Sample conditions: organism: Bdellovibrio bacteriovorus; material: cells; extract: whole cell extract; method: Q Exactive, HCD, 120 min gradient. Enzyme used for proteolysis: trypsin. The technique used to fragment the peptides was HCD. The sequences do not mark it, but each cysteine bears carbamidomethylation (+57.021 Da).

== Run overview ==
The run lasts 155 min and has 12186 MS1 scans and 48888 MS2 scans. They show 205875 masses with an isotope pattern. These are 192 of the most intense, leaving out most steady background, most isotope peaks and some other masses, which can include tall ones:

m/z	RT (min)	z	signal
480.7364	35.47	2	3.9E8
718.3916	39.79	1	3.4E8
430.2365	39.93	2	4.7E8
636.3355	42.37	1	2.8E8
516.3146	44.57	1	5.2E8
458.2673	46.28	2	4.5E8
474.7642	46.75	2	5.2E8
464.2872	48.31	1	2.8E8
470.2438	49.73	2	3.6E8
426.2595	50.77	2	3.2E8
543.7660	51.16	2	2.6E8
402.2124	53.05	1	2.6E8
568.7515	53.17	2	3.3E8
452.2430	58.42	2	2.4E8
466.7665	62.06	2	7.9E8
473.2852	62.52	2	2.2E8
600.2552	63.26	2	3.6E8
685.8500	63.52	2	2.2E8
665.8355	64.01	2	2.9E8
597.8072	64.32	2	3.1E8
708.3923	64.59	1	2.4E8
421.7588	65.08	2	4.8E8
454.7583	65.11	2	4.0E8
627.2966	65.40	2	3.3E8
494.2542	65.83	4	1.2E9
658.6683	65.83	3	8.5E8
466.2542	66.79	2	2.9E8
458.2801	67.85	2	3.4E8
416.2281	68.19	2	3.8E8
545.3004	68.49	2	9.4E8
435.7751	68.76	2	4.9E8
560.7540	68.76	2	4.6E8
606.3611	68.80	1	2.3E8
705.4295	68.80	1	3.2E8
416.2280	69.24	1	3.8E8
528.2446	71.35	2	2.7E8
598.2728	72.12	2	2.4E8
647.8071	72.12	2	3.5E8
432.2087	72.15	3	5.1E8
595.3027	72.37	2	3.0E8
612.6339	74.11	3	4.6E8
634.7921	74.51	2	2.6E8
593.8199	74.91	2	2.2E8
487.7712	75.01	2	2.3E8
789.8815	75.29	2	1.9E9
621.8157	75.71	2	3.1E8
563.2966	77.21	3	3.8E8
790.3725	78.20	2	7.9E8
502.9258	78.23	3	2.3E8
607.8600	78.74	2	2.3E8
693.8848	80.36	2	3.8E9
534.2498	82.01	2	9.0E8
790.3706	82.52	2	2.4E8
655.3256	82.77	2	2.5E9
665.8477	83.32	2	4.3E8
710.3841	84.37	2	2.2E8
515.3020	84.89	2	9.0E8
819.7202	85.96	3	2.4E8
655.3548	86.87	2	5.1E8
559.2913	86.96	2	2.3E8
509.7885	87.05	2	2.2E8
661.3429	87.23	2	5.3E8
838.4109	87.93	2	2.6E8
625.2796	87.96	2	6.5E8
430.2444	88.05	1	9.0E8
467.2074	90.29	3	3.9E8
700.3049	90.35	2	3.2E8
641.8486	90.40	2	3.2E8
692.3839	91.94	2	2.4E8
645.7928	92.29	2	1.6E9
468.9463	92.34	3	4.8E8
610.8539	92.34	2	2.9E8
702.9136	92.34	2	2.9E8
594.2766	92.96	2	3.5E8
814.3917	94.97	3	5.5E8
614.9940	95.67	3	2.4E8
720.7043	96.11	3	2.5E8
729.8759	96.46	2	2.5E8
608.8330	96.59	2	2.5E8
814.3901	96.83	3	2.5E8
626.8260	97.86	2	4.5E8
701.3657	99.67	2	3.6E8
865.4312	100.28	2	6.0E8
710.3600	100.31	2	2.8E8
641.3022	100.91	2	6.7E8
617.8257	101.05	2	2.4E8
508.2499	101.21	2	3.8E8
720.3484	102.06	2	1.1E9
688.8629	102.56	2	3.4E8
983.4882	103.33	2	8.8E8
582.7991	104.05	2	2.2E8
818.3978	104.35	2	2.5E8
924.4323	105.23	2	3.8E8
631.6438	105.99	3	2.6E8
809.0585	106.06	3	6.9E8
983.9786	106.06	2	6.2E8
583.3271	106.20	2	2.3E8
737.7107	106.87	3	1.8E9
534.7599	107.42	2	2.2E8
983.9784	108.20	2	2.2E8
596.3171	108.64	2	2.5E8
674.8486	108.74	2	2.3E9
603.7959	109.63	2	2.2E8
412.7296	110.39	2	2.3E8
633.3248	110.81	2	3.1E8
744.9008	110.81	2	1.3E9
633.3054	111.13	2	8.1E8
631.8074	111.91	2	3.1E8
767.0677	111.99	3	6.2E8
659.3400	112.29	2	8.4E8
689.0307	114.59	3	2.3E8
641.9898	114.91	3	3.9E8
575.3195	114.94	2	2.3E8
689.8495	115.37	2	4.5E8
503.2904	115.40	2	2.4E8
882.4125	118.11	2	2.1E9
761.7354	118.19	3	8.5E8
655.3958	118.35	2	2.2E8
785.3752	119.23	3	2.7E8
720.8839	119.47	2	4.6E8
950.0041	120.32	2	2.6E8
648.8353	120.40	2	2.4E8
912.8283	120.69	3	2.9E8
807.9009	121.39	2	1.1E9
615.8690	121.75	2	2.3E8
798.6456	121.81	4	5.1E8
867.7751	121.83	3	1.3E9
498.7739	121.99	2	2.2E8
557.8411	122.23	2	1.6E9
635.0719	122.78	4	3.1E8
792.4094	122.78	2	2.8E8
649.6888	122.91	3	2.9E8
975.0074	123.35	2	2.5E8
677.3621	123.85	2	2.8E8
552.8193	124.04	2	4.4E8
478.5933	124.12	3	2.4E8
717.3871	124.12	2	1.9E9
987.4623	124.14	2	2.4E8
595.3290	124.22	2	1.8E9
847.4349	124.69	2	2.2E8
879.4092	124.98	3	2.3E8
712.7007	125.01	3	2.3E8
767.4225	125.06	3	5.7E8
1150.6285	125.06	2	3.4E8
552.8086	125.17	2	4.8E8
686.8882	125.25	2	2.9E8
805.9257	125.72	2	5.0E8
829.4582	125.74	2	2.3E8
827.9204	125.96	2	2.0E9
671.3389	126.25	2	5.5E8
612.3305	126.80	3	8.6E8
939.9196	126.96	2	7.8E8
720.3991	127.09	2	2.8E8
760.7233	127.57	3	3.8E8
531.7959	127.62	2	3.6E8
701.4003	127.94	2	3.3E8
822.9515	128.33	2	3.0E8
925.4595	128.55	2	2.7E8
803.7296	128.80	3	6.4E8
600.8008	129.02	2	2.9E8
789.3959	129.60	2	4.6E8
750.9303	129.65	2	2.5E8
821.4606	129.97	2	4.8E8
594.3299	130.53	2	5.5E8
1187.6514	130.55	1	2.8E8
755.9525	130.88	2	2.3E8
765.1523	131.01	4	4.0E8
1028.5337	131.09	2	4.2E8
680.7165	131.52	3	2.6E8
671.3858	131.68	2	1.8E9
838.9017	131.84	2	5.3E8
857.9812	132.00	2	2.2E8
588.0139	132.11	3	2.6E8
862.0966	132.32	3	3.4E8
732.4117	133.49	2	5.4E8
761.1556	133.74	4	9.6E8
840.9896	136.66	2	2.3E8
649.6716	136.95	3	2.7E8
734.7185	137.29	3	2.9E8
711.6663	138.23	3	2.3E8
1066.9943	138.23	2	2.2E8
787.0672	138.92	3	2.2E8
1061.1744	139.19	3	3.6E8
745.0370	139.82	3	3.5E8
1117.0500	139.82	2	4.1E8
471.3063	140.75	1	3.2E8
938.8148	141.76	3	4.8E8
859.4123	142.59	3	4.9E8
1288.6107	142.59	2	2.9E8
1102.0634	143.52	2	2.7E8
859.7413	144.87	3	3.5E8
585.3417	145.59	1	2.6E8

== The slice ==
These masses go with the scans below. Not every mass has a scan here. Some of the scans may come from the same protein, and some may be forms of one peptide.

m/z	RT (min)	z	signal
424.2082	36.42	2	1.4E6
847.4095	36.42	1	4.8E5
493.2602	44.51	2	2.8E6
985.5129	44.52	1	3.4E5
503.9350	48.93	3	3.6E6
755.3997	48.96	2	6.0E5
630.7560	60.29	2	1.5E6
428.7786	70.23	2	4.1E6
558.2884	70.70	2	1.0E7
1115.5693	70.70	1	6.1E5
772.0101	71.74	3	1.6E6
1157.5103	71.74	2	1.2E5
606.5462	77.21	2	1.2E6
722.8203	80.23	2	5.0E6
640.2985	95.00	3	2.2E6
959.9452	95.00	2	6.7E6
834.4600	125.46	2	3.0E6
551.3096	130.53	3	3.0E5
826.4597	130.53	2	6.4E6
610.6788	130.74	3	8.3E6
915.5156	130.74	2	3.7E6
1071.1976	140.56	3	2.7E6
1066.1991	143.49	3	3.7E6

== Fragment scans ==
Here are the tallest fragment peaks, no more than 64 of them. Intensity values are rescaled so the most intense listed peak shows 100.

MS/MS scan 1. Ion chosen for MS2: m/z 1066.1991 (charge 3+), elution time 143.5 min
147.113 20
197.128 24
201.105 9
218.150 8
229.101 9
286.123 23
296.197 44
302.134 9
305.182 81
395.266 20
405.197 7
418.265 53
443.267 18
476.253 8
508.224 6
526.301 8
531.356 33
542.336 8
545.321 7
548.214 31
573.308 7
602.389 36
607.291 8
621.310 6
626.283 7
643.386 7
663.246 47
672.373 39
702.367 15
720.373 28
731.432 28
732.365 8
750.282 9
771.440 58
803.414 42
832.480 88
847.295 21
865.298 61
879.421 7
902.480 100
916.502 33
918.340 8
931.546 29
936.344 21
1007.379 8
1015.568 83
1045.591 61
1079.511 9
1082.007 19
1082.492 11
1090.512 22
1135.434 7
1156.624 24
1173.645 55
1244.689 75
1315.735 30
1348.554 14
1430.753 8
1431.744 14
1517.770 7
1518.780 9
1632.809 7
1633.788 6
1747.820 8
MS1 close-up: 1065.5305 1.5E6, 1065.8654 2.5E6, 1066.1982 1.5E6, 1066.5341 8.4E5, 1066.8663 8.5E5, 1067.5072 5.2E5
Peptide matches:
1. VPVVFTGAMIPMGFDDSDAAQNVTEALLSAK picked at isotope +2 [99%]
Protein: Asparaginase (aspG, Q6MHB7)
Explained peaks:
147.113 20 y1
197.128 24 b2
201.105 9 int. PM-CO
218.150 8 y2
229.101 9 int. PM
286.123 23 int. PMG
296.197 44 b3
302.134 9 int. TEA
305.182 81 y3
395.266 20 b4
405.197 7 ?
418.265 53 y4
443.267 18 int. PVVF
476.253 8 ?
508.224 6 ?
526.301 8 ?
531.356 33 y5
542.336 8 b5
545.321 7 ?
548.214 31 int. PMGFD
573.308 7 ?
602.389 36 y6
607.291 8 ?
621.310 6 ?
626.283 7 ?
643.386 7 b6
663.246 47 int. PMGFDD
672.373 39 ?
702.367 15 ?
720.373 28 ?
731.432 28 y7
732.365 8 ?
750.282 9 ?
771.440 58 b8
803.414 42 ?
832.480 88 y8
847.295 21 ?
865.298 61 ?
879.421 7 ?
902.480 100 b9
916.502 33 ?
918.340 8 ?
931.546 29 y9
936.344 21 ?
1007.379 8 ?
1015.568 83 b10
1045.591 61 y10
1079.511 9 ?
1082.007 19 y21-NH3^2
1082.492 11 ?
1090.512 22 y21^2
1135.434 7 ?
1156.624 24 y11-NH3
1173.645 55 y11
1244.689 75 y12
1315.735 30 y13
1348.554 14 ?
1430.753 8 y14
1431.744 14 ?
1517.770 7 y15
1518.780 9 y15 13C
1632.809 7 y16
1633.788 6 ?
1747.820 8 y17

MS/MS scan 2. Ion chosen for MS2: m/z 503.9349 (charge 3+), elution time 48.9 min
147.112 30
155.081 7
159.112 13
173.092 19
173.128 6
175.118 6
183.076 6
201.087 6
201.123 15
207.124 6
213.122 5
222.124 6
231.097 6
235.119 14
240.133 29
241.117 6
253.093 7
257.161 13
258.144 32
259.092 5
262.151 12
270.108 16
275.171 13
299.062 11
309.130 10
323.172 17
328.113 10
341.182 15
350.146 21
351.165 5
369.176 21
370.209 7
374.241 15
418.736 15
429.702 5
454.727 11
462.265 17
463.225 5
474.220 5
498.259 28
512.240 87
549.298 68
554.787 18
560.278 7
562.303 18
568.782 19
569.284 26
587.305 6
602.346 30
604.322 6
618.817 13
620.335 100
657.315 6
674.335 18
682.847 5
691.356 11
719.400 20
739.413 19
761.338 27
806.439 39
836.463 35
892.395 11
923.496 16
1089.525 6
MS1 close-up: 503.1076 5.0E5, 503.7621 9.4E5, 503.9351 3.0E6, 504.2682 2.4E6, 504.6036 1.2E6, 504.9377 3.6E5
Peptide matches:
1. KEESLSPHDIVQK [99%]
Protein: Uncharacterized protein (Bd0217, Q6MR80)
Explained peaks:
147.112 30 y1
155.081 7 ?
159.112 13 ?
173.092 19 ?
173.128 6 int. SL-CO
175.118 6 ?
183.076 6 ?
201.087 6 ?
201.123 15 int. SL
207.124 6 int. PH-CO
213.122 5 ?
222.124 6 ?
231.097 6 int. EE-CO
235.119 14 int. PH
240.133 29 b2-H2O
241.117 6 b2-NH3
253.093 7 int. HD
257.161 13 y2-H2O
258.144 32 b2
259.092 5 int. EE
262.151 12 ?
270.108 16 ?
275.171 13 y2
299.062 11 ?
309.130 10 ?
323.172 17 ?
328.113 10 ?
341.182 15 ?
350.146 21 int. PHD
351.165 5 ?
369.176 21 b3-H2O
370.209 7 y6^2
374.241 15 y3
418.736 15 y7^2
429.702 5 ?
454.727 11 b8^2
462.265 17 ?
463.225 5 ?
474.220 5 b4
498.259 28 parent-NH3^3
512.240 87 b9^2
549.298 68 ?
554.787 18 ?
560.278 7 b10-NH3^2
562.303 18 y10^2
568.782 19 b10^2
569.284 26 b10^2 13C
587.305 6 b5
602.346 30 y5
604.322 6 ?
618.817 13 ?
620.335 100 ?
657.315 6 b6-NH3
674.335 18 b6
682.847 5 y12-NH3^2
691.356 11 y12^2
719.400 20 ?
739.413 19 y6
761.338 27 ?
806.439 39 ?
836.463 35 y7
892.395 11 ?
923.496 16 y8
1089.525 6 ?

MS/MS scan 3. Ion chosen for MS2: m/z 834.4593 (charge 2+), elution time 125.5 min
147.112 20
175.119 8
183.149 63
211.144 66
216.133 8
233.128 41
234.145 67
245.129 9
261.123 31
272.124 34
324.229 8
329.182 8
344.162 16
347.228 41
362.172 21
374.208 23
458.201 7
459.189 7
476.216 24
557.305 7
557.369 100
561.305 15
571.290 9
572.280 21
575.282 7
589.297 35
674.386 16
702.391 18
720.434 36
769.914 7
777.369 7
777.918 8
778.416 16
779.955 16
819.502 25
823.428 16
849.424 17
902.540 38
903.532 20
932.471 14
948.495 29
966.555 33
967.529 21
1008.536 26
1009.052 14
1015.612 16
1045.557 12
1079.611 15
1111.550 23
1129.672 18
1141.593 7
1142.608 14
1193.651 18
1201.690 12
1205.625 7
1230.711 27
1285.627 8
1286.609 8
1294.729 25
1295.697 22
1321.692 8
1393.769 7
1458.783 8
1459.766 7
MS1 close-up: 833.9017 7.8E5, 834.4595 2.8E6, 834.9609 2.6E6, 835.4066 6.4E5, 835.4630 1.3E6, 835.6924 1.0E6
Peptide matches:
1. LPYTNIM(ox)VYPLLSK [99%]
Protein: Asparaginase (aspG, Q6MHB7)
Explained peaks:
147.112 20 y1
175.119 8 ?
183.149 63 a2
211.144 66 b2
216.133 8 y2-H2O
233.128 41 int. PY-CO
234.145 67 y2
245.129 9 ?
261.123 31 int. PY
272.124 34 ?
324.229 8 int. PLL
329.182 8 int. TNI
344.162 16 int. PYT-H2O
347.228 41 y3
362.172 21 int. PYT
374.208 23 b3
458.201 7 ?
459.189 7 ?
476.216 24 int. PYTN
557.305 7 ?
557.369 100 y5
561.305 15 a5
571.290 9 b5-H2O
572.280 21 b5-NH3
575.282 7 ?
589.297 35 b5
674.386 16 a6
702.391 18 b6
720.434 36 y6
769.914 7 ?
777.369 7 ?
777.918 8 y13^2
778.416 16 ?
779.955 16 ?
819.502 25 y7
823.428 16 ?
849.424 17 b7
902.540 38 y8-CH4SO
903.532 20 ?
932.471 14 ?
948.495 29 b8
966.555 33 ?
967.529 21 ?
1008.536 26 ?
1009.052 14 ?
1015.612 16 ?
1045.557 12 ?
1079.611 15 y9
1111.550 23 b9
1129.672 18 ?
1141.593 7 ?
1142.608 14 ?
1193.651 18 y10
1201.690 12 ?
1205.625 7 ?
1230.711 27 y11-CH4SO
1285.627 8 ?
1286.609 8 ?
1294.729 25 y11
1295.697 22 ?
1321.692 8 b11
1393.769 7 y12-CH4SO
1458.783 8 ?
1459.766 7 ?

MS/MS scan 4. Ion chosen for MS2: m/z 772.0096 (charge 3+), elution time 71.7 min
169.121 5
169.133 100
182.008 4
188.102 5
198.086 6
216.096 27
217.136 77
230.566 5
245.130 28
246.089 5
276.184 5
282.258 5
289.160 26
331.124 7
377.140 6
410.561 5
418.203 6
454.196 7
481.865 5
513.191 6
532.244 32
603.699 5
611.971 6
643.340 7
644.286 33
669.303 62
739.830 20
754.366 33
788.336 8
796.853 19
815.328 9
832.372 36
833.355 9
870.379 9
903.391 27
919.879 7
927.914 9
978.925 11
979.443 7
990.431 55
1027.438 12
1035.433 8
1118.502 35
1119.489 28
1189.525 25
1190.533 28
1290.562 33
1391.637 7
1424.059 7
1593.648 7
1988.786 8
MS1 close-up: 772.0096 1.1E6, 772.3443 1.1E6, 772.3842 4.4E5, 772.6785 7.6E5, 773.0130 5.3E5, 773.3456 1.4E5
Peptide matches:
1. LMNTDFNSTTAQSAYHNENR [99%]
Protein: Uncharacterized protein (Bd0217, Q6MR80)
Explained peaks:
169.121 5 ?
169.133 100 ?
182.008 4 ?
188.102 5 int. NT-CO
198.086 6 int. NT-H2O
216.096 27 int. NT
217.136 77 a2
230.566 5 ?
245.130 28 b2
246.089 5 int. MN
276.184 5 ?
282.258 5 ?
289.160 26 y2
331.124 7 int. NTD
377.140 6 ?
410.561 5 ?
418.203 6 y3
454.196 7 ?
481.865 5 ?
513.191 6 ?
532.244 32 y4
603.699 5 ?
611.971 6 ?
643.340 7 ?
644.286 33 ?
669.303 62 y5
739.830 20 y13^2
754.366 33 ?
788.336 8 y14-NH3^2
796.853 19 y14^2
815.328 9 y6-NH3
832.372 36 y6
833.355 9 ?
870.379 9 y15^2
903.391 27 y7
919.879 7 ?
927.914 9 y16^2
978.925 11 ?
979.443 7 ?
990.431 55 y8
1027.438 12 ?
1035.433 8 y18^2
1118.502 35 y9
1119.489 28 ?
1189.525 25 y10
1190.533 28 y10 13C
1290.562 33 y11
1391.637 7 y12
1424.059 7 ?
1593.648 7 ?
1988.786 8 ?

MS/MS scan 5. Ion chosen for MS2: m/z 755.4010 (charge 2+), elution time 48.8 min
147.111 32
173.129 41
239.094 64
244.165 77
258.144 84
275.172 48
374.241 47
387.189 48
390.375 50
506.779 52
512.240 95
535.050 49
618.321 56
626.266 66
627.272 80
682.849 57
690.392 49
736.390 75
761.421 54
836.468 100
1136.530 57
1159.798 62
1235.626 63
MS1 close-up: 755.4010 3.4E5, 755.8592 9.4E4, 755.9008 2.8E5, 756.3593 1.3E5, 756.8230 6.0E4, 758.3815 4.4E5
Same neutral mass as scan 2, at another charge and at about the same time. Shared peaks include that scan's b2, b9^2, y1, y2, y3 and y7.
Peptide matches:
1. KEESLSPHDIVQK [99%]
Protein: Uncharacterized protein (Bd0217, Q6MR80)
Explained peaks:
147.111 32 y1
173.129 41 ?
239.094 64 ?
244.165 77 ?
258.144 84 b2
275.172 48 y2
374.241 47 y3
387.189 48 b3
390.375 50 ?
506.779 52 ?
512.240 95 b9^2
535.050 49 ?
618.321 56 b11^2
626.266 66 ?
627.272 80 ?
682.849 57 y12-NH3^2
690.392 49 ?
736.390 75 ?
761.421 54 ?
836.468 100 y7
1136.530 57 ?
1159.798 62 ?
1235.626 63 b11

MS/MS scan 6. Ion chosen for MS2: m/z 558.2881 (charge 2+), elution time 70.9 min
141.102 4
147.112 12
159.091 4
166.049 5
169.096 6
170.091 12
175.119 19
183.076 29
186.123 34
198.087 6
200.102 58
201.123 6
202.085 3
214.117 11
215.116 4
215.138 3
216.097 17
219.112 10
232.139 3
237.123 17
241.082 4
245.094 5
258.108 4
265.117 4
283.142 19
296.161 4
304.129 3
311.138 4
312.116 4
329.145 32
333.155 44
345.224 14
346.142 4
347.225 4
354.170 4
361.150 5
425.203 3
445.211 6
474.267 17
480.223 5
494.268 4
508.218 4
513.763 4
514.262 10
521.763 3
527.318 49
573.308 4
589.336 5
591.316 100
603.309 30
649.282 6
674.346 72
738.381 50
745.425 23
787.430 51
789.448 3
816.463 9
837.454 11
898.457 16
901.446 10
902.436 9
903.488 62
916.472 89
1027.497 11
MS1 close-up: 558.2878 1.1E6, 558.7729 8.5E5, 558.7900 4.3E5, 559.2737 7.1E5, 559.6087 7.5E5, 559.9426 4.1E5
Peptide matches:
1. AQELAEELGR [99%]
Protein: Uncharacterized protein (Bd0217, Q6MR80)
Explained peaks:
141.102 4 ?
147.112 12 ?
159.091 4 ?
166.049 5 ?
169.096 6 ?
170.091 12 ?
175.119 19 y1
183.076 29 b2-NH3
186.123 34 ?
198.087 6 ?
200.102 58 b2
201.123 6 ?
202.085 3 ?
214.117 11 ?
215.116 4 y2-NH3
215.138 3 ?
216.097 17 ?
219.112 10 ?
232.139 3 y2
237.123 17 ?
241.082 4 ?
245.094 5 ?
258.108 4 int. QE
265.117 4 ?
283.142 19 ?
296.161 4 ?
304.129 3 ?
311.138 4 b3-H2O
312.116 4 b3-NH3
329.145 32 b3
333.155 44 ?
345.224 14 y3
346.142 4 ?
347.225 4 ?
354.170 4 ?
361.150 5 ?
425.203 3 b4-NH3
445.211 6 ?
474.267 17 y4
480.223 5 ?
494.268 4 ?
508.218 4 ?
513.763 4 y9-H2O^2
514.262 10 ?
521.763 3 ?
527.318 49 ?
573.308 4 ?
589.336 5 ?
591.316 100 ?
603.309 30 y5
649.282 6 ?
674.346 72 y6
738.381 50 ?
745.425 23 ?
787.430 51 y7
789.448 3 ?
816.463 9 ?
837.454 11 ?
898.457 16 y8-H2O
901.446 10 ?
902.436 9 ?
903.488 62 ?
916.472 89 y8
1027.497 11 y9-NH3

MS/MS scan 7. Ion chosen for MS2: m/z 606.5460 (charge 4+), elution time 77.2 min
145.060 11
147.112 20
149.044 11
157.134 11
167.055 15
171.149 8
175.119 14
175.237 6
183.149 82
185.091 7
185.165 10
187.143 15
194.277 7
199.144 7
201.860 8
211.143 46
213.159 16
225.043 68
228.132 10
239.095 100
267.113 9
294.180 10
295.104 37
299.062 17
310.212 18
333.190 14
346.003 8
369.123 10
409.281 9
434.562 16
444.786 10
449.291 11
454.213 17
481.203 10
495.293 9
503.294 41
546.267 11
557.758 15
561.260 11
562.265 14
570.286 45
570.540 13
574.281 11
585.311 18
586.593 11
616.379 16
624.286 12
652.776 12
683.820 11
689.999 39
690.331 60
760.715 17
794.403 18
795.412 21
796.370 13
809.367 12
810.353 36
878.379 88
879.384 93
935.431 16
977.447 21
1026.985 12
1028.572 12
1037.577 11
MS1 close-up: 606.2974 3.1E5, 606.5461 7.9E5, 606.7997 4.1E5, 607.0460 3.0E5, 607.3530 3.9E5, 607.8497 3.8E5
Peptide matches:
1. GSPIVVLHGTDTMHVSAEHCFK picked at isotope +1 [90%]
Protein: Asparaginase (aspG, Q6MHB7)
Explained peaks:
145.060 11 b2
147.112 20 y1
149.044 11 ?
157.134 11 ?
167.055 15 ?
171.149 8 ?
175.119 14 ?
175.237 6 ?
183.149 82 ?
185.091 7 ?
185.165 10 ?
187.143 15 ?
194.277 7 ?
199.144 7 ?
201.860 8 ?
211.143 46 ?
213.159 16 ?
225.043 68 ?
228.132 10 ?
239.095 100 ?
267.113 9 ?
294.180 10 y2
295.104 37 ?
299.062 17 ?
310.212 18 ?
333.190 14 ?
346.003 8 ?
369.123 10 ?
409.281 9 ?
434.562 16 ?
444.786 10 ?
449.291 11 ?
454.213 17 y3
481.203 10 ?
495.293 9 ?
503.294 41 ?
546.267 11 ?
557.758 15 y9^2
561.260 11 ?
562.265 14 ?
570.286 45 y20^4
570.540 13 y20^4 13C
574.281 11 ?
585.311 18 ?
586.593 11 ?
616.379 16 ?
624.286 12 ?
652.776 12 ?
683.820 11 ?
689.999 39 y18^3
690.331 60 y18^3 13C
760.715 17 ?
794.403 18 ?
795.412 21 ?
796.370 13 ?
809.367 12 ?
810.353 36 y14^2
878.379 88 y7
879.384 93 y7 13C
935.431 16 y16^2
977.447 21 y8
1026.985 12 ?
1028.572 12 ?
1037.577 11 ?

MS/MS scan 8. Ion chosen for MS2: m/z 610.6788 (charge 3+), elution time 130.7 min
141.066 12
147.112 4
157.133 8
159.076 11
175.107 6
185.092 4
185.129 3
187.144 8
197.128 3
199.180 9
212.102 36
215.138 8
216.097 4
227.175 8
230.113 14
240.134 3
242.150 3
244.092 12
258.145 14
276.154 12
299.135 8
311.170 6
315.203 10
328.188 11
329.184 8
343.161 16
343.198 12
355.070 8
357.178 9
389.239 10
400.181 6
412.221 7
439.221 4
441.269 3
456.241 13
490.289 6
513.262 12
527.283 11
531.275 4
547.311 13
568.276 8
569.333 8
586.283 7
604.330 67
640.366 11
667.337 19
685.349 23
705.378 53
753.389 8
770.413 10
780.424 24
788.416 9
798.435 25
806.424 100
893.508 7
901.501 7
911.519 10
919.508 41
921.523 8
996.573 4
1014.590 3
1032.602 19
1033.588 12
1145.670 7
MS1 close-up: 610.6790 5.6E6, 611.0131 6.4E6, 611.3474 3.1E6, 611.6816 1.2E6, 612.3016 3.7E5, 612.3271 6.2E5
Peptide matches:
1. GTAIQDVIIITTGGTIEK [99%]
Protein: Asparaginase (aspG, Q6MHB7)
Explained peaks:
141.066 12 b2-H2O
147.112 4 y1
157.133 8 int. AI-CO
159.076 11 b2
175.107 6 ?
185.092 4 ?
185.129 3 int. AI
187.144 8 int. IT-CO
197.128 3 int. IT-H2O
199.180 9 int. II-CO
212.102 36 b3-H2O
215.138 8 int. IT
216.097 4 int. TGG
227.175 8 int. II
230.113 14 b3
240.134 3 ?
242.150 3 int. IQ
244.092 12 int. QD
258.145 14 y2-H2O
276.154 12 y2
299.135 8 ?
311.170 6 ?
315.203 10 a4
328.188 11 int. DVI
329.184 8 int. GGTI
343.161 16 int. QDV
343.198 12 b4
355.070 8 ?
357.178 9 int. IQD
389.239 10 y3
400.181 6 ?
412.221 7 ?
439.221 4 ?
441.269 3 int. DVII
456.241 13 ?
490.289 6 y4
513.262 12 ?
527.283 11 ?
531.275 4 ?
547.311 13 y5
568.276 8 b6-H2O
569.333 8 ?
586.283 7 b6
604.330 67 y6
640.366 11 ?
667.337 19 b7-H2O
685.349 23 b7
705.378 53 y7
753.389 8 ?
770.413 10 ?
780.424 24 b8-H2O
788.416 9 y8-H2O
798.435 25 b8
806.424 100 y8
893.508 7 b9-H2O
901.501 7 y9-H2O
911.519 10 b9
919.508 41 y9
921.523 8 ?
996.573 4 ?
1014.590 3 y10-H2O
1032.602 19 y10
1033.588 12 ?
1145.670 7 y11

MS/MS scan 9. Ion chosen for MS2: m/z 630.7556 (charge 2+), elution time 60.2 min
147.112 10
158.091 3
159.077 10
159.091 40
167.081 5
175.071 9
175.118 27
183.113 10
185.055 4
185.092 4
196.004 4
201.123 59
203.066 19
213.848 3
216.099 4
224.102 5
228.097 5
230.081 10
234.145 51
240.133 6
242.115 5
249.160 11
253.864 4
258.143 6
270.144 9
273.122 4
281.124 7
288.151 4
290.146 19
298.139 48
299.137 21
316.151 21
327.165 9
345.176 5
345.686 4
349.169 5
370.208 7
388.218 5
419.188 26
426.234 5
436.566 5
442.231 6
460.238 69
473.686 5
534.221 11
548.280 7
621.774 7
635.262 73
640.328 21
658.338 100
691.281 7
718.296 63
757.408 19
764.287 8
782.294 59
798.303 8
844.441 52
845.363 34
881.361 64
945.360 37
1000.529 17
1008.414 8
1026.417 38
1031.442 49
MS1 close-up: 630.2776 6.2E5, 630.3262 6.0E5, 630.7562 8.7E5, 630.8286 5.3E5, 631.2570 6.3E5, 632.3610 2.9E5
Peptide matches:
1. DSLYM(ox)TDEDR [99%]
Protein: Asparaginase (aspG, Q6MHB7)
Explained peaks:
147.112 10 ?
158.091 3 y1-NH3
159.077 10 ?
159.091 40 ?
167.081 5 ?
175.071 9 a2
175.118 27 y1
183.113 10 ?
185.055 4 b2-H2O
185.092 4 ?
196.004 4 ?
201.123 59 ?
203.066 19 b2
213.848 3 ?
216.099 4 ?
224.102 5 ?
228.097 5 ?
230.081 10 ?
234.145 51 ?
240.133 6 ?
242.115 5 ?
249.160 11 ?
253.864 4 ?
258.143 6 ?
270.144 9 ?
273.122 4 y2-NH3
281.124 7 ?
288.151 4 a3
290.146 19 y2
298.139 48 b3-H2O
299.137 21 ?
316.151 21 b3
327.165 9 ?
345.176 5 ?
345.686 4 ?
349.169 5 ?
370.208 7 ?
388.218 5 ?
419.188 26 y3
426.234 5 ?
436.566 5 ?
442.231 6 ?
460.238 69 ?
473.686 5 ?
534.221 11 y4
548.280 7 ?
621.774 7 ?
635.262 73 y5
640.328 21 ?
658.338 100 ?
691.281 7 ?
718.296 63 y6-CH4SO
757.408 19 ?
764.287 8 y6-H2O
782.294 59 y6
798.303 8 ?
844.441 52 ?
845.363 34 ?
881.361 64 y7-CH4SO
945.360 37 y7
1000.529 17 ?
1008.414 8 ?
1026.417 38 ?
1031.442 49 ?
Apparently also in the isolation window: ASTGVSVPTPSEK (2+), giving y1 147.112, b2 159.077, y4 460.238, y6 658.338, y7 757.408, y8 844.441, y10 1000.529

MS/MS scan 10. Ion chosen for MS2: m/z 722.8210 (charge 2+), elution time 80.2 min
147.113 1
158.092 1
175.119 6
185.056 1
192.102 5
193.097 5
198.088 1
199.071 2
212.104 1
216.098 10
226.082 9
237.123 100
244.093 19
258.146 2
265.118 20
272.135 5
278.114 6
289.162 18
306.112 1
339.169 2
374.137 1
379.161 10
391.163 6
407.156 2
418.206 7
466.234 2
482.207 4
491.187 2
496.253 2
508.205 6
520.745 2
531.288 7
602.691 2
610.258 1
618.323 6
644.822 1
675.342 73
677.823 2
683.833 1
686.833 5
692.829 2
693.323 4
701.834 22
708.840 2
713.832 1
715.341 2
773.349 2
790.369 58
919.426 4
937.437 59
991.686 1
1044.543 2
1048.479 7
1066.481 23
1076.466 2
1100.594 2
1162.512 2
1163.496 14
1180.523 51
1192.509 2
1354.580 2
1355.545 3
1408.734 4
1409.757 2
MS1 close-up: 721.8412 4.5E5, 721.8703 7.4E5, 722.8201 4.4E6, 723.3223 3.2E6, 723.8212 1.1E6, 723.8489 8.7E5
Peptide matches:
1. TYNEFDGSLENR [99%]
Protein: Asparaginase (aspG, Q6MHB7)
Explained peaks:
147.113 1 ?
158.092 1 y1-NH3
175.119 6 y1
185.056 1 ?
192.102 5 ?
193.097 5 ?
198.088 1 ?
199.071 2 ?
212.104 1 ?
216.098 10 int. NE-CO
226.082 9 int. NE-H2O
237.123 100 a2
244.093 19 int. NE
258.146 2 int. GSL
265.118 20 b2
272.135 5 y2-NH3
278.114 6 int. YN
289.162 18 y2
306.112 1 ?
339.169 2 ?
374.137 1 ?
379.161 10 b3
391.163 6 int. NEF
407.156 2 int. YNE
418.206 7 y3
466.234 2 ?
482.207 4 ?
491.187 2 ?
496.253 2 ?
508.205 6 b4
520.745 2 ?
531.288 7 y4
602.691 2 ?
610.258 1 ?
618.323 6 y5
644.822 1 ?
675.342 73 y6
677.823 2 ?
683.833 1 ?
686.833 5 ?
692.829 2 ?
693.323 4 ?
701.834 22 ?
708.840 2 ?
713.832 1 ?
715.341 2 ?
773.349 2 y7-NH3
790.369 58 y7
919.426 4 y8-H2O
937.437 59 y8
991.686 1 ?
1044.543 2 ?
1048.479 7 y9-H2O
1066.481 23 y9
1076.466 2 ?
1100.594 2 ?
1162.512 2 y10-H2O
1163.496 14 y10-NH3
1180.523 51 y10
1192.509 2 ?
1354.580 2 ?
1355.545 3 ?
1408.734 4 ?
1409.757 2 ?

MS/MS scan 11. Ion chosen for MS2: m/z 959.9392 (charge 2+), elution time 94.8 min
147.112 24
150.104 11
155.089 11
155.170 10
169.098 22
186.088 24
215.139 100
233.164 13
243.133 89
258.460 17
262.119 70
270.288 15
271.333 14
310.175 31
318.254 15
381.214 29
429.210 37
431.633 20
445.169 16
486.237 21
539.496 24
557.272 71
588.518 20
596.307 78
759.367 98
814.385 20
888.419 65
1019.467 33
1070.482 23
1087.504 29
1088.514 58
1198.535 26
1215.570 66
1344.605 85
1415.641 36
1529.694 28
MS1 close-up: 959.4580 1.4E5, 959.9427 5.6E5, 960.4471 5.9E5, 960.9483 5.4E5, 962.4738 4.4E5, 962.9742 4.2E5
Peptide matches:
1. ELFNAEQQAEYSQAYK [90%]
Protein: Uncharacterized protein (Bd0217, Q6MR80)
Explained peaks:
147.112 24 y1
150.104 11 ?
155.089 11 ?
155.170 10 ?
169.098 22 ?
186.088 24 int. NA
215.139 100 a2
233.164 13 ?
243.133 89 b2
258.460 17 ?
262.119 70 int. FN
270.288 15 ?
271.333 14 ?
310.175 31 y2
318.254 15 ?
381.214 29 y3
429.210 37 ?
431.633 20 ?
445.169 16 ?
486.237 21 b4-H2O
539.496 24 ?
557.272 71 b5-H2O
588.518 20 ?
596.307 78 y5
759.367 98 y6
814.385 20 ?
888.419 65 y7
1019.467 33 ?
1070.482 23 y9-NH3
1087.504 29 y9
1088.514 58 ?
1198.535 26 y10-NH3
1215.570 66 y10
1344.605 85 y11
1415.641 36 y12
1529.694 28 y13

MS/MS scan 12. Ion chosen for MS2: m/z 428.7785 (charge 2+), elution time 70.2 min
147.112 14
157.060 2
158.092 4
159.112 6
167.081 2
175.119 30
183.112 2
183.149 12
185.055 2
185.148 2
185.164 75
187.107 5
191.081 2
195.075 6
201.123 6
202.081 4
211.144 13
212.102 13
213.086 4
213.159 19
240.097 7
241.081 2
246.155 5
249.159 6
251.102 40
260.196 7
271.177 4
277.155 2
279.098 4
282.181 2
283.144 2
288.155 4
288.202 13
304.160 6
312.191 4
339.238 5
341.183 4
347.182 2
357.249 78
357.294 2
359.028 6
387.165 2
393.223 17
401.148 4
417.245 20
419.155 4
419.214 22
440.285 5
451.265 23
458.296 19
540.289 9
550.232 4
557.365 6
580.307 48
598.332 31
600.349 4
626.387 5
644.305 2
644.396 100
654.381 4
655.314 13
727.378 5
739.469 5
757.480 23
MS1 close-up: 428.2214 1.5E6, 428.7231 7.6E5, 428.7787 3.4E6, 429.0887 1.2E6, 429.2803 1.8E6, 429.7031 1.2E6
Peptide matches:
1. VLSVTPIK [99%]
Protein: Uncharacterized protein (Bd0217, Q6MR80)
Explained peaks:
147.112 14 y1
157.060 2 ?
158.092 4 ?
159.112 6 int. SV-CO
167.081 2 ?
175.119 30 ?
183.112 2 int. LS-H2O
183.149 12 int. PI-CO
185.055 2 ?
185.148 2 ?
185.164 75 a2
187.107 5 int. SV
191.081 2 ?
195.075 6 ?
201.123 6 int. LS
202.081 4 ?
211.144 13 int. PI
212.102 13 ?
213.086 4 ?
213.159 19 b2
240.097 7 ?
241.081 2 ?
246.155 5 ?
249.159 6 ?
251.102 40 ?
260.196 7 y2
271.177 4 ?
277.155 2 ?
279.098 4 ?
282.181 2 b3-H2O
283.144 2 ?
288.155 4 int. SVT
288.202 13 ?
304.160 6 ?
312.191 4 int. TPI
339.238 5 y3-H2O
341.183 4 ?
347.182 2 ?
357.249 78 y3
357.294 2 ?
359.028 6 ?
387.165 2 ?
393.223 17 ?
401.148 4 ?
417.245 20 ?
419.155 4 ?
419.214 22 ?
440.285 5 y4-H2O
451.265 23 ?
458.296 19 y4
540.289 9 ?
550.232 4 ?
557.365 6 y5
580.307 48 ?
598.332 31 ?
600.349 4 ?
626.387 5 y6-H2O
644.305 2 ?
644.396 100 y6
654.381 4 ?
655.314 13 ?
727.378 5 ?
739.469 5 y7-H2O
757.480 23 y7

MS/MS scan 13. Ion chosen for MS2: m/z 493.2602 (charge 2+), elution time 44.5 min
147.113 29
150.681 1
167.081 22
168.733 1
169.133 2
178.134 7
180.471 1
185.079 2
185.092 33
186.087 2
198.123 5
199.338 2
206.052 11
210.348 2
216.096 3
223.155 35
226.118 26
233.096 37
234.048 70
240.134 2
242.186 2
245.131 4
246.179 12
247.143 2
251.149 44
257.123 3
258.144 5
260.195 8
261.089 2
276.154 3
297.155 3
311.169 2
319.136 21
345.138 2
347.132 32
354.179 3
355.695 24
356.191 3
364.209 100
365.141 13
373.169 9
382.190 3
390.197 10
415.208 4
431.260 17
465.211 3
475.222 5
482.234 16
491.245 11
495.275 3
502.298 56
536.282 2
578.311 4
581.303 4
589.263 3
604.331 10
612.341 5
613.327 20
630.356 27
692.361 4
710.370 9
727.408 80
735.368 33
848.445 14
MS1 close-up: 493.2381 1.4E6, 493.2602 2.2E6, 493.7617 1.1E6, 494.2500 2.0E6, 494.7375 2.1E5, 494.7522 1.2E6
Peptide matches:
1. HLMLTNEK [99%]
Protein: Uncharacterized protein (Bd0217, Q6MR80)
Explained peaks:
147.113 29 y1
150.681 1 ?
167.081 22 ?
168.733 1 ?
169.133 2 ?
178.134 7 ?
180.471 1 ?
185.079 2 ?
185.092 33 ?
186.087 2 ?
198.123 5 ?
199.338 2 ?
206.052 11 ?
210.348 2 ?
216.096 3 ?
223.155 35 a2
226.118 26 ?
233.096 37 ?
234.048 70 ?
240.134 2 ?
242.186 2 ?
245.131 4 ?
246.179 12 ?
247.143 2 ?
251.149 44 b2
257.123 3 ?
258.144 5 y2-H2O
260.195 8 ?
261.089 2 ?
276.154 3 y2
297.155 3 ?
311.169 2 ?
319.136 21 ?
345.138 2 int. TNE
347.132 32 ?
354.179 3 ?
355.695 24 ?
356.191 3 ?
364.209 100 ?
365.141 13 ?
373.169 9 y3-NH3
382.190 3 b3
390.197 10 y3
415.208 4 ?
431.260 17 ?
465.211 3 ?
475.222 5 ?
482.234 16 ?
491.245 11 y4
495.275 3 b4
502.298 56 ?
536.282 2 ?
578.311 4 b5-H2O
581.303 4 ?
589.263 3 ?
604.331 10 y5
612.341 5 ?
613.327 20 ?
630.356 27 ?
692.361 4 b6-H2O
710.370 9 b6
727.408 80 ?
735.368 33 y6
848.445 14 y7
Apparently also in the isolation window: EMPQAGQVK (2+), giving y2 246.179, b2 261.089, y4 431.260, y5 502.298, y6 630.356, y7 727.408

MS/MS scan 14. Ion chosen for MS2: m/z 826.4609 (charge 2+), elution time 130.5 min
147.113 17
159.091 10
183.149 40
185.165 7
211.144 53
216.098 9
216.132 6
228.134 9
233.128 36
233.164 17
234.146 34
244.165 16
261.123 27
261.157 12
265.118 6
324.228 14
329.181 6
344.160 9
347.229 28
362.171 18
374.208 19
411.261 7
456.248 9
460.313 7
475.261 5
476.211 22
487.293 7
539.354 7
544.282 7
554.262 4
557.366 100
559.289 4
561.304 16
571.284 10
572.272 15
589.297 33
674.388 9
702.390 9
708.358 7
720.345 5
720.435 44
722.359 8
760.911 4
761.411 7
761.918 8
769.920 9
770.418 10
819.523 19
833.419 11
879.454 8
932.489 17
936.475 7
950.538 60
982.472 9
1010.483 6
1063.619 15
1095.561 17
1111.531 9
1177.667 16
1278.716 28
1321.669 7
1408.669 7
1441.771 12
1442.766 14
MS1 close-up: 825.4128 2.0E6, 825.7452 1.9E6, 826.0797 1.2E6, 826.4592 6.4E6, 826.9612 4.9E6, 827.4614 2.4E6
Compared with scan 3, this peptide measures about 16.00 Da lighter. Shared peaks include scan 3's b3, b5, b6, y1, y2, y3, y5 and y6. Shifted by that mass: that scan's b7 to 833.419, b8 to 932.489, b9 to 1095.561, y9 to 1063.619, y10 to 1177.667.
Peptide matches:
1. LPYTNIMVYPLLSK [99%]
Protein: Asparaginase (aspG, Q6MHB7)
Explained peaks:
147.113 17 y1
159.091 10 ?
183.149 40 a2
185.165 7 ?
211.144 53 b2
216.098 9 int. TN
216.132 6 y2-H2O
228.134 9 int. NI
233.128 36 int. PY-CO
233.164 17 ?
234.146 34 y2
244.165 16 ?
261.123 27 int. PY
261.157 12 ?
265.118 6 int. YT
324.228 14 int. PLL
329.181 6 int. TNI
344.160 9 int. PYT-H2O
347.229 28 y3
362.171 18 int. PYT
374.208 19 b3
411.261 7 int. PLLS
456.248 9 ?
460.313 7 y4
475.261 5 b4
476.211 22 int. PYTN
487.293 7 int. YPLL
539.354 7 y5-H2O
544.282 7 ?
554.262 4 ?
557.366 100 y5
559.289 4 ?
561.304 16 a5
571.284 10 b5-H2O
572.272 15 b5-NH3
589.297 33 b5
674.388 9 a6
702.390 9 b6
708.358 7 ?
720.345 5 ?
720.435 44 y6
722.359 8 ?
760.911 4 y13-H2O^2
761.411 7 y13-NH3^2
761.918 8 y13-NH3^2 13C
769.920 9 y13^2
770.418 10 y13^2 13C
819.523 19 ?
833.419 11 b7
879.454 8 ?
932.489 17 b8
936.475 7 ?
950.538 60 y8
982.472 9 ?
1010.483 6 ?
1063.619 15 y9
1095.561 17 b9
1111.531 9 ?
1177.667 16 y10
1278.716 28 y11
1321.669 7 ?
1408.669 7 ?
1441.771 12 y12
1442.766 14 y12 13C

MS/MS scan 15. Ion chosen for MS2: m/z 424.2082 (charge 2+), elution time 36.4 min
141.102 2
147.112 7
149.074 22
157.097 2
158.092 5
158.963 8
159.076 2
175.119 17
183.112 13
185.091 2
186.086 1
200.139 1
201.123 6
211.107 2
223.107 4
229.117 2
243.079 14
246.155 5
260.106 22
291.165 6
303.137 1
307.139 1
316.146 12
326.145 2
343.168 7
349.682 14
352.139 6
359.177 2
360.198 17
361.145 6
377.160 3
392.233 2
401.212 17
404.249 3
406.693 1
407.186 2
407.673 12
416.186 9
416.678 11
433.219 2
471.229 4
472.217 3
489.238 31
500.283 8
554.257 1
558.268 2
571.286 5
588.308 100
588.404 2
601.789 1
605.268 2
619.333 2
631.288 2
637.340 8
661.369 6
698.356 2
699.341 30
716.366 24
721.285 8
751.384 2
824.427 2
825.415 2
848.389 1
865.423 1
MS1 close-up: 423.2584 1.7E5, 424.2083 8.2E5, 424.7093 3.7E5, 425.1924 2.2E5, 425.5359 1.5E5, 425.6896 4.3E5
Peptide matches:
1. MQVENAR [99%]
Protein: Uncharacterized protein (Bd0217, Q6MR80)
Explained peaks:
141.102 2 ?
147.112 7 ?
149.074 22 ?
157.097 2 ?
158.092 5 y1-NH3
158.963 8 ?
159.076 2 ?
175.119 17 y1
183.112 13 ?
185.091 2 ?
186.086 1 int. NA
200.139 1 ?
201.123 6 int. VE-CO
211.107 2 int. VE-H2O
223.107 4 ?
229.117 2 int. VE
243.079 14 b2-NH3
246.155 5 y2
260.106 22 b2
291.165 6 ?
303.137 1 ?
307.139 1 ?
316.146 12 ?
326.145 2 ?
343.168 7 y3-NH3
349.682 14 y6-H2O^2
352.139 6 ?
359.177 2 b3
360.198 17 y3
361.145 6 ?
377.160 3 ?
392.233 2 ?
401.212 17 ?
404.249 3 ?
406.693 1 ?
407.186 2 ?
407.673 12 ?
416.186 9 ?
416.678 11 ?
433.219 2 ?
471.229 4 y4-H2O
472.217 3 y4-NH3
489.238 31 y4
500.283 8 ?
554.257 1 ?
558.268 2 ?
571.286 5 y5-NH3
588.308 100 y5
588.404 2 ?
601.789 1 ?
605.268 2 ?
619.333 2 ?
631.288 2 ?
637.340 8 ?
661.369 6 ?
698.356 2 y6-H2O
699.341 30 y6-NH3
716.366 24 y6
721.285 8 ?
751.384 2 ?
824.427 2 ?
825.415 2 ?
848.389 1 ?
865.423 1 ?

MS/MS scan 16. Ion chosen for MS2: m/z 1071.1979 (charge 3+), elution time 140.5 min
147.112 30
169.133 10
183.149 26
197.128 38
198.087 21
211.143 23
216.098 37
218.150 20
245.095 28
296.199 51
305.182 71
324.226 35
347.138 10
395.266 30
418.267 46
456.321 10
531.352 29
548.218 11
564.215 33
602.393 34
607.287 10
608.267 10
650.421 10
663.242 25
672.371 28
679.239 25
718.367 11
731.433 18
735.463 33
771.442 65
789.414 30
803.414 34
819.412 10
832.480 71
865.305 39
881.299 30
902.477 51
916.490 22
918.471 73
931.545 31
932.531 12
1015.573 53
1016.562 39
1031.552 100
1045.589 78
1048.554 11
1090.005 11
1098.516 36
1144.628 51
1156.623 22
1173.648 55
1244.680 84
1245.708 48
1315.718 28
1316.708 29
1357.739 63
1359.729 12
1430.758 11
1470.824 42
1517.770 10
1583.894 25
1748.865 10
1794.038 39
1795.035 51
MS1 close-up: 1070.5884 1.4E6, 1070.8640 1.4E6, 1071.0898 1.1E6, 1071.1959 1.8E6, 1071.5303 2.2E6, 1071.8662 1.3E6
Peptide matches:
1. VPVVFTGAMIPM(ox)GFDDSDAAQNVTEALLSAK picked at isotope +1 [95%]
Protein: Asparaginase (aspG, Q6MHB7)
Explained peaks:
147.112 30 y1
169.133 10 a2
183.149 26 int. IP-CO
197.128 38 b2
198.087 21 ?
211.143 23 int. IP
216.098 37 ?
218.150 20 y2
245.095 28 int. PM(ox)
296.199 51 b3
305.182 71 y3
324.226 35 ?
347.138 10 ?
395.266 30 b4
418.267 46 y4
456.321 10 ?
531.352 29 y5
548.218 11 ?
564.215 33 int. PM(ox)GFD
602.393 34 y6
607.287 10 ?
608.267 10 ?
650.421 10 ?
663.242 25 ?
672.371 28 ?
679.239 25 int. PM(ox)GFDD
718.367 11 ?
731.433 18 y7
735.463 33 ?
771.442 65 b8
789.414 30 ?
803.414 34 ?
819.412 10 ?
832.480 71 y8
865.305 39 ?
881.299 30 ?
902.477 51 b9
916.490 22 ?
918.471 73 ?
931.545 31 y9
932.531 12 ?
1015.573 53 b10
1016.562 39 ?
1031.552 100 ?
1045.589 78 y10
1048.554 11 ?
1090.005 11 y21-NH3^2
1098.516 36 y21^2
1144.628 51 ?
1156.623 22 y11-NH3
1173.648 55 y11
1244.680 84 y12
1245.708 48 ?
1315.718 28 y13
1316.708 29 ?
1357.739 63 ?
1359.729 12 ?
1430.758 11 y14
1470.824 42 ?
1517.770 10 y15
1583.894 25 ?
1748.865 10 ?
1794.038 39 ?
1795.035 51 ?

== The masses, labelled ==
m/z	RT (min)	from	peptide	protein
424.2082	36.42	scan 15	MQVENAR	Uncharacterized protein (Q6MR80)
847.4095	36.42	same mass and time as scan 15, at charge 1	MQVENAR	Uncharacterized protein (Q6MR80)
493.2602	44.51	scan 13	HLMLTNEK	Uncharacterized protein (Q6MR80)
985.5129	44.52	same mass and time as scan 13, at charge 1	HLMLTNEK	Uncharacterized protein (Q6MR80)
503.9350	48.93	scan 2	KEESLSPHDIVQK	Uncharacterized protein (Q6MR80)
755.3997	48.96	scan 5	KEESLSPHDIVQK	Uncharacterized protein (Q6MR80)
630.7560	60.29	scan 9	DSLYM(ox)TDEDR	aspG
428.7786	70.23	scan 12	VLSVTPIK	Uncharacterized protein (Q6MR80)
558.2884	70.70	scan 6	AQELAEELGR	Uncharacterized protein (Q6MR80)
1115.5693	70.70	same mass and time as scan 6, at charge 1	AQELAEELGR	Uncharacterized protein (Q6MR80)
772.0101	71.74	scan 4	LMNTDFNSTTAQSAYHNENR	Uncharacterized protein (Q6MR80)
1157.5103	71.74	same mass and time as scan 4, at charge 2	LMNTDFNSTTAQSAYHNENR	Uncharacterized protein (Q6MR80)
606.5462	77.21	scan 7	GSPIVVLHGTDTMHVSAEHCFK picked at isotope +1	aspG
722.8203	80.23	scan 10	TYNEFDGSLENR	aspG
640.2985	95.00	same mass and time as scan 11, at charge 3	ELFNAEQQAEYSQAYK	Uncharacterized protein (Q6MR80)
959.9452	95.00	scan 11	ELFNAEQQAEYSQAYK	Uncharacterized protein (Q6MR80)
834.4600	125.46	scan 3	LPYTNIM(ox)VYPLLSK	aspG
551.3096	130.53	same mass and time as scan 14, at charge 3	LPYTNIMVYPLLSK	aspG
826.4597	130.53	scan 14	LPYTNIMVYPLLSK	aspG
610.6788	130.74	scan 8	GTAIQDVIIITTGGTIEK	aspG
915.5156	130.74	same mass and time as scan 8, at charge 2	GTAIQDVIIITTGGTIEK	aspG
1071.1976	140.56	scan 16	VPVVFTGAMIPM(ox)GFDDSDAAQNVTEALLSAK picked at isotope +1	aspG
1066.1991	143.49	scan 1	VPVVFTGAMIPMGFDDSDAAQNVTEALLSAK picked at isotope +2	aspG

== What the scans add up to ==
- Scans 1, 3, 7, 8, 9, 10, 14 and 16: 6 peptides of Asparaginase (aspG, Q6MHB7). These scans cover residues 2-31, 45-68, 82-103 and 110-140 of its 172 residues.
- Scans 2, 4, 5, 6, 11, 12, 13 and 15: 7 peptides of Uncharacterized protein (Bd0217, Q6MR80). These scans cover residues 47-54, 62-88, 97-106, 110-138 and 165-172 of its 190 residues.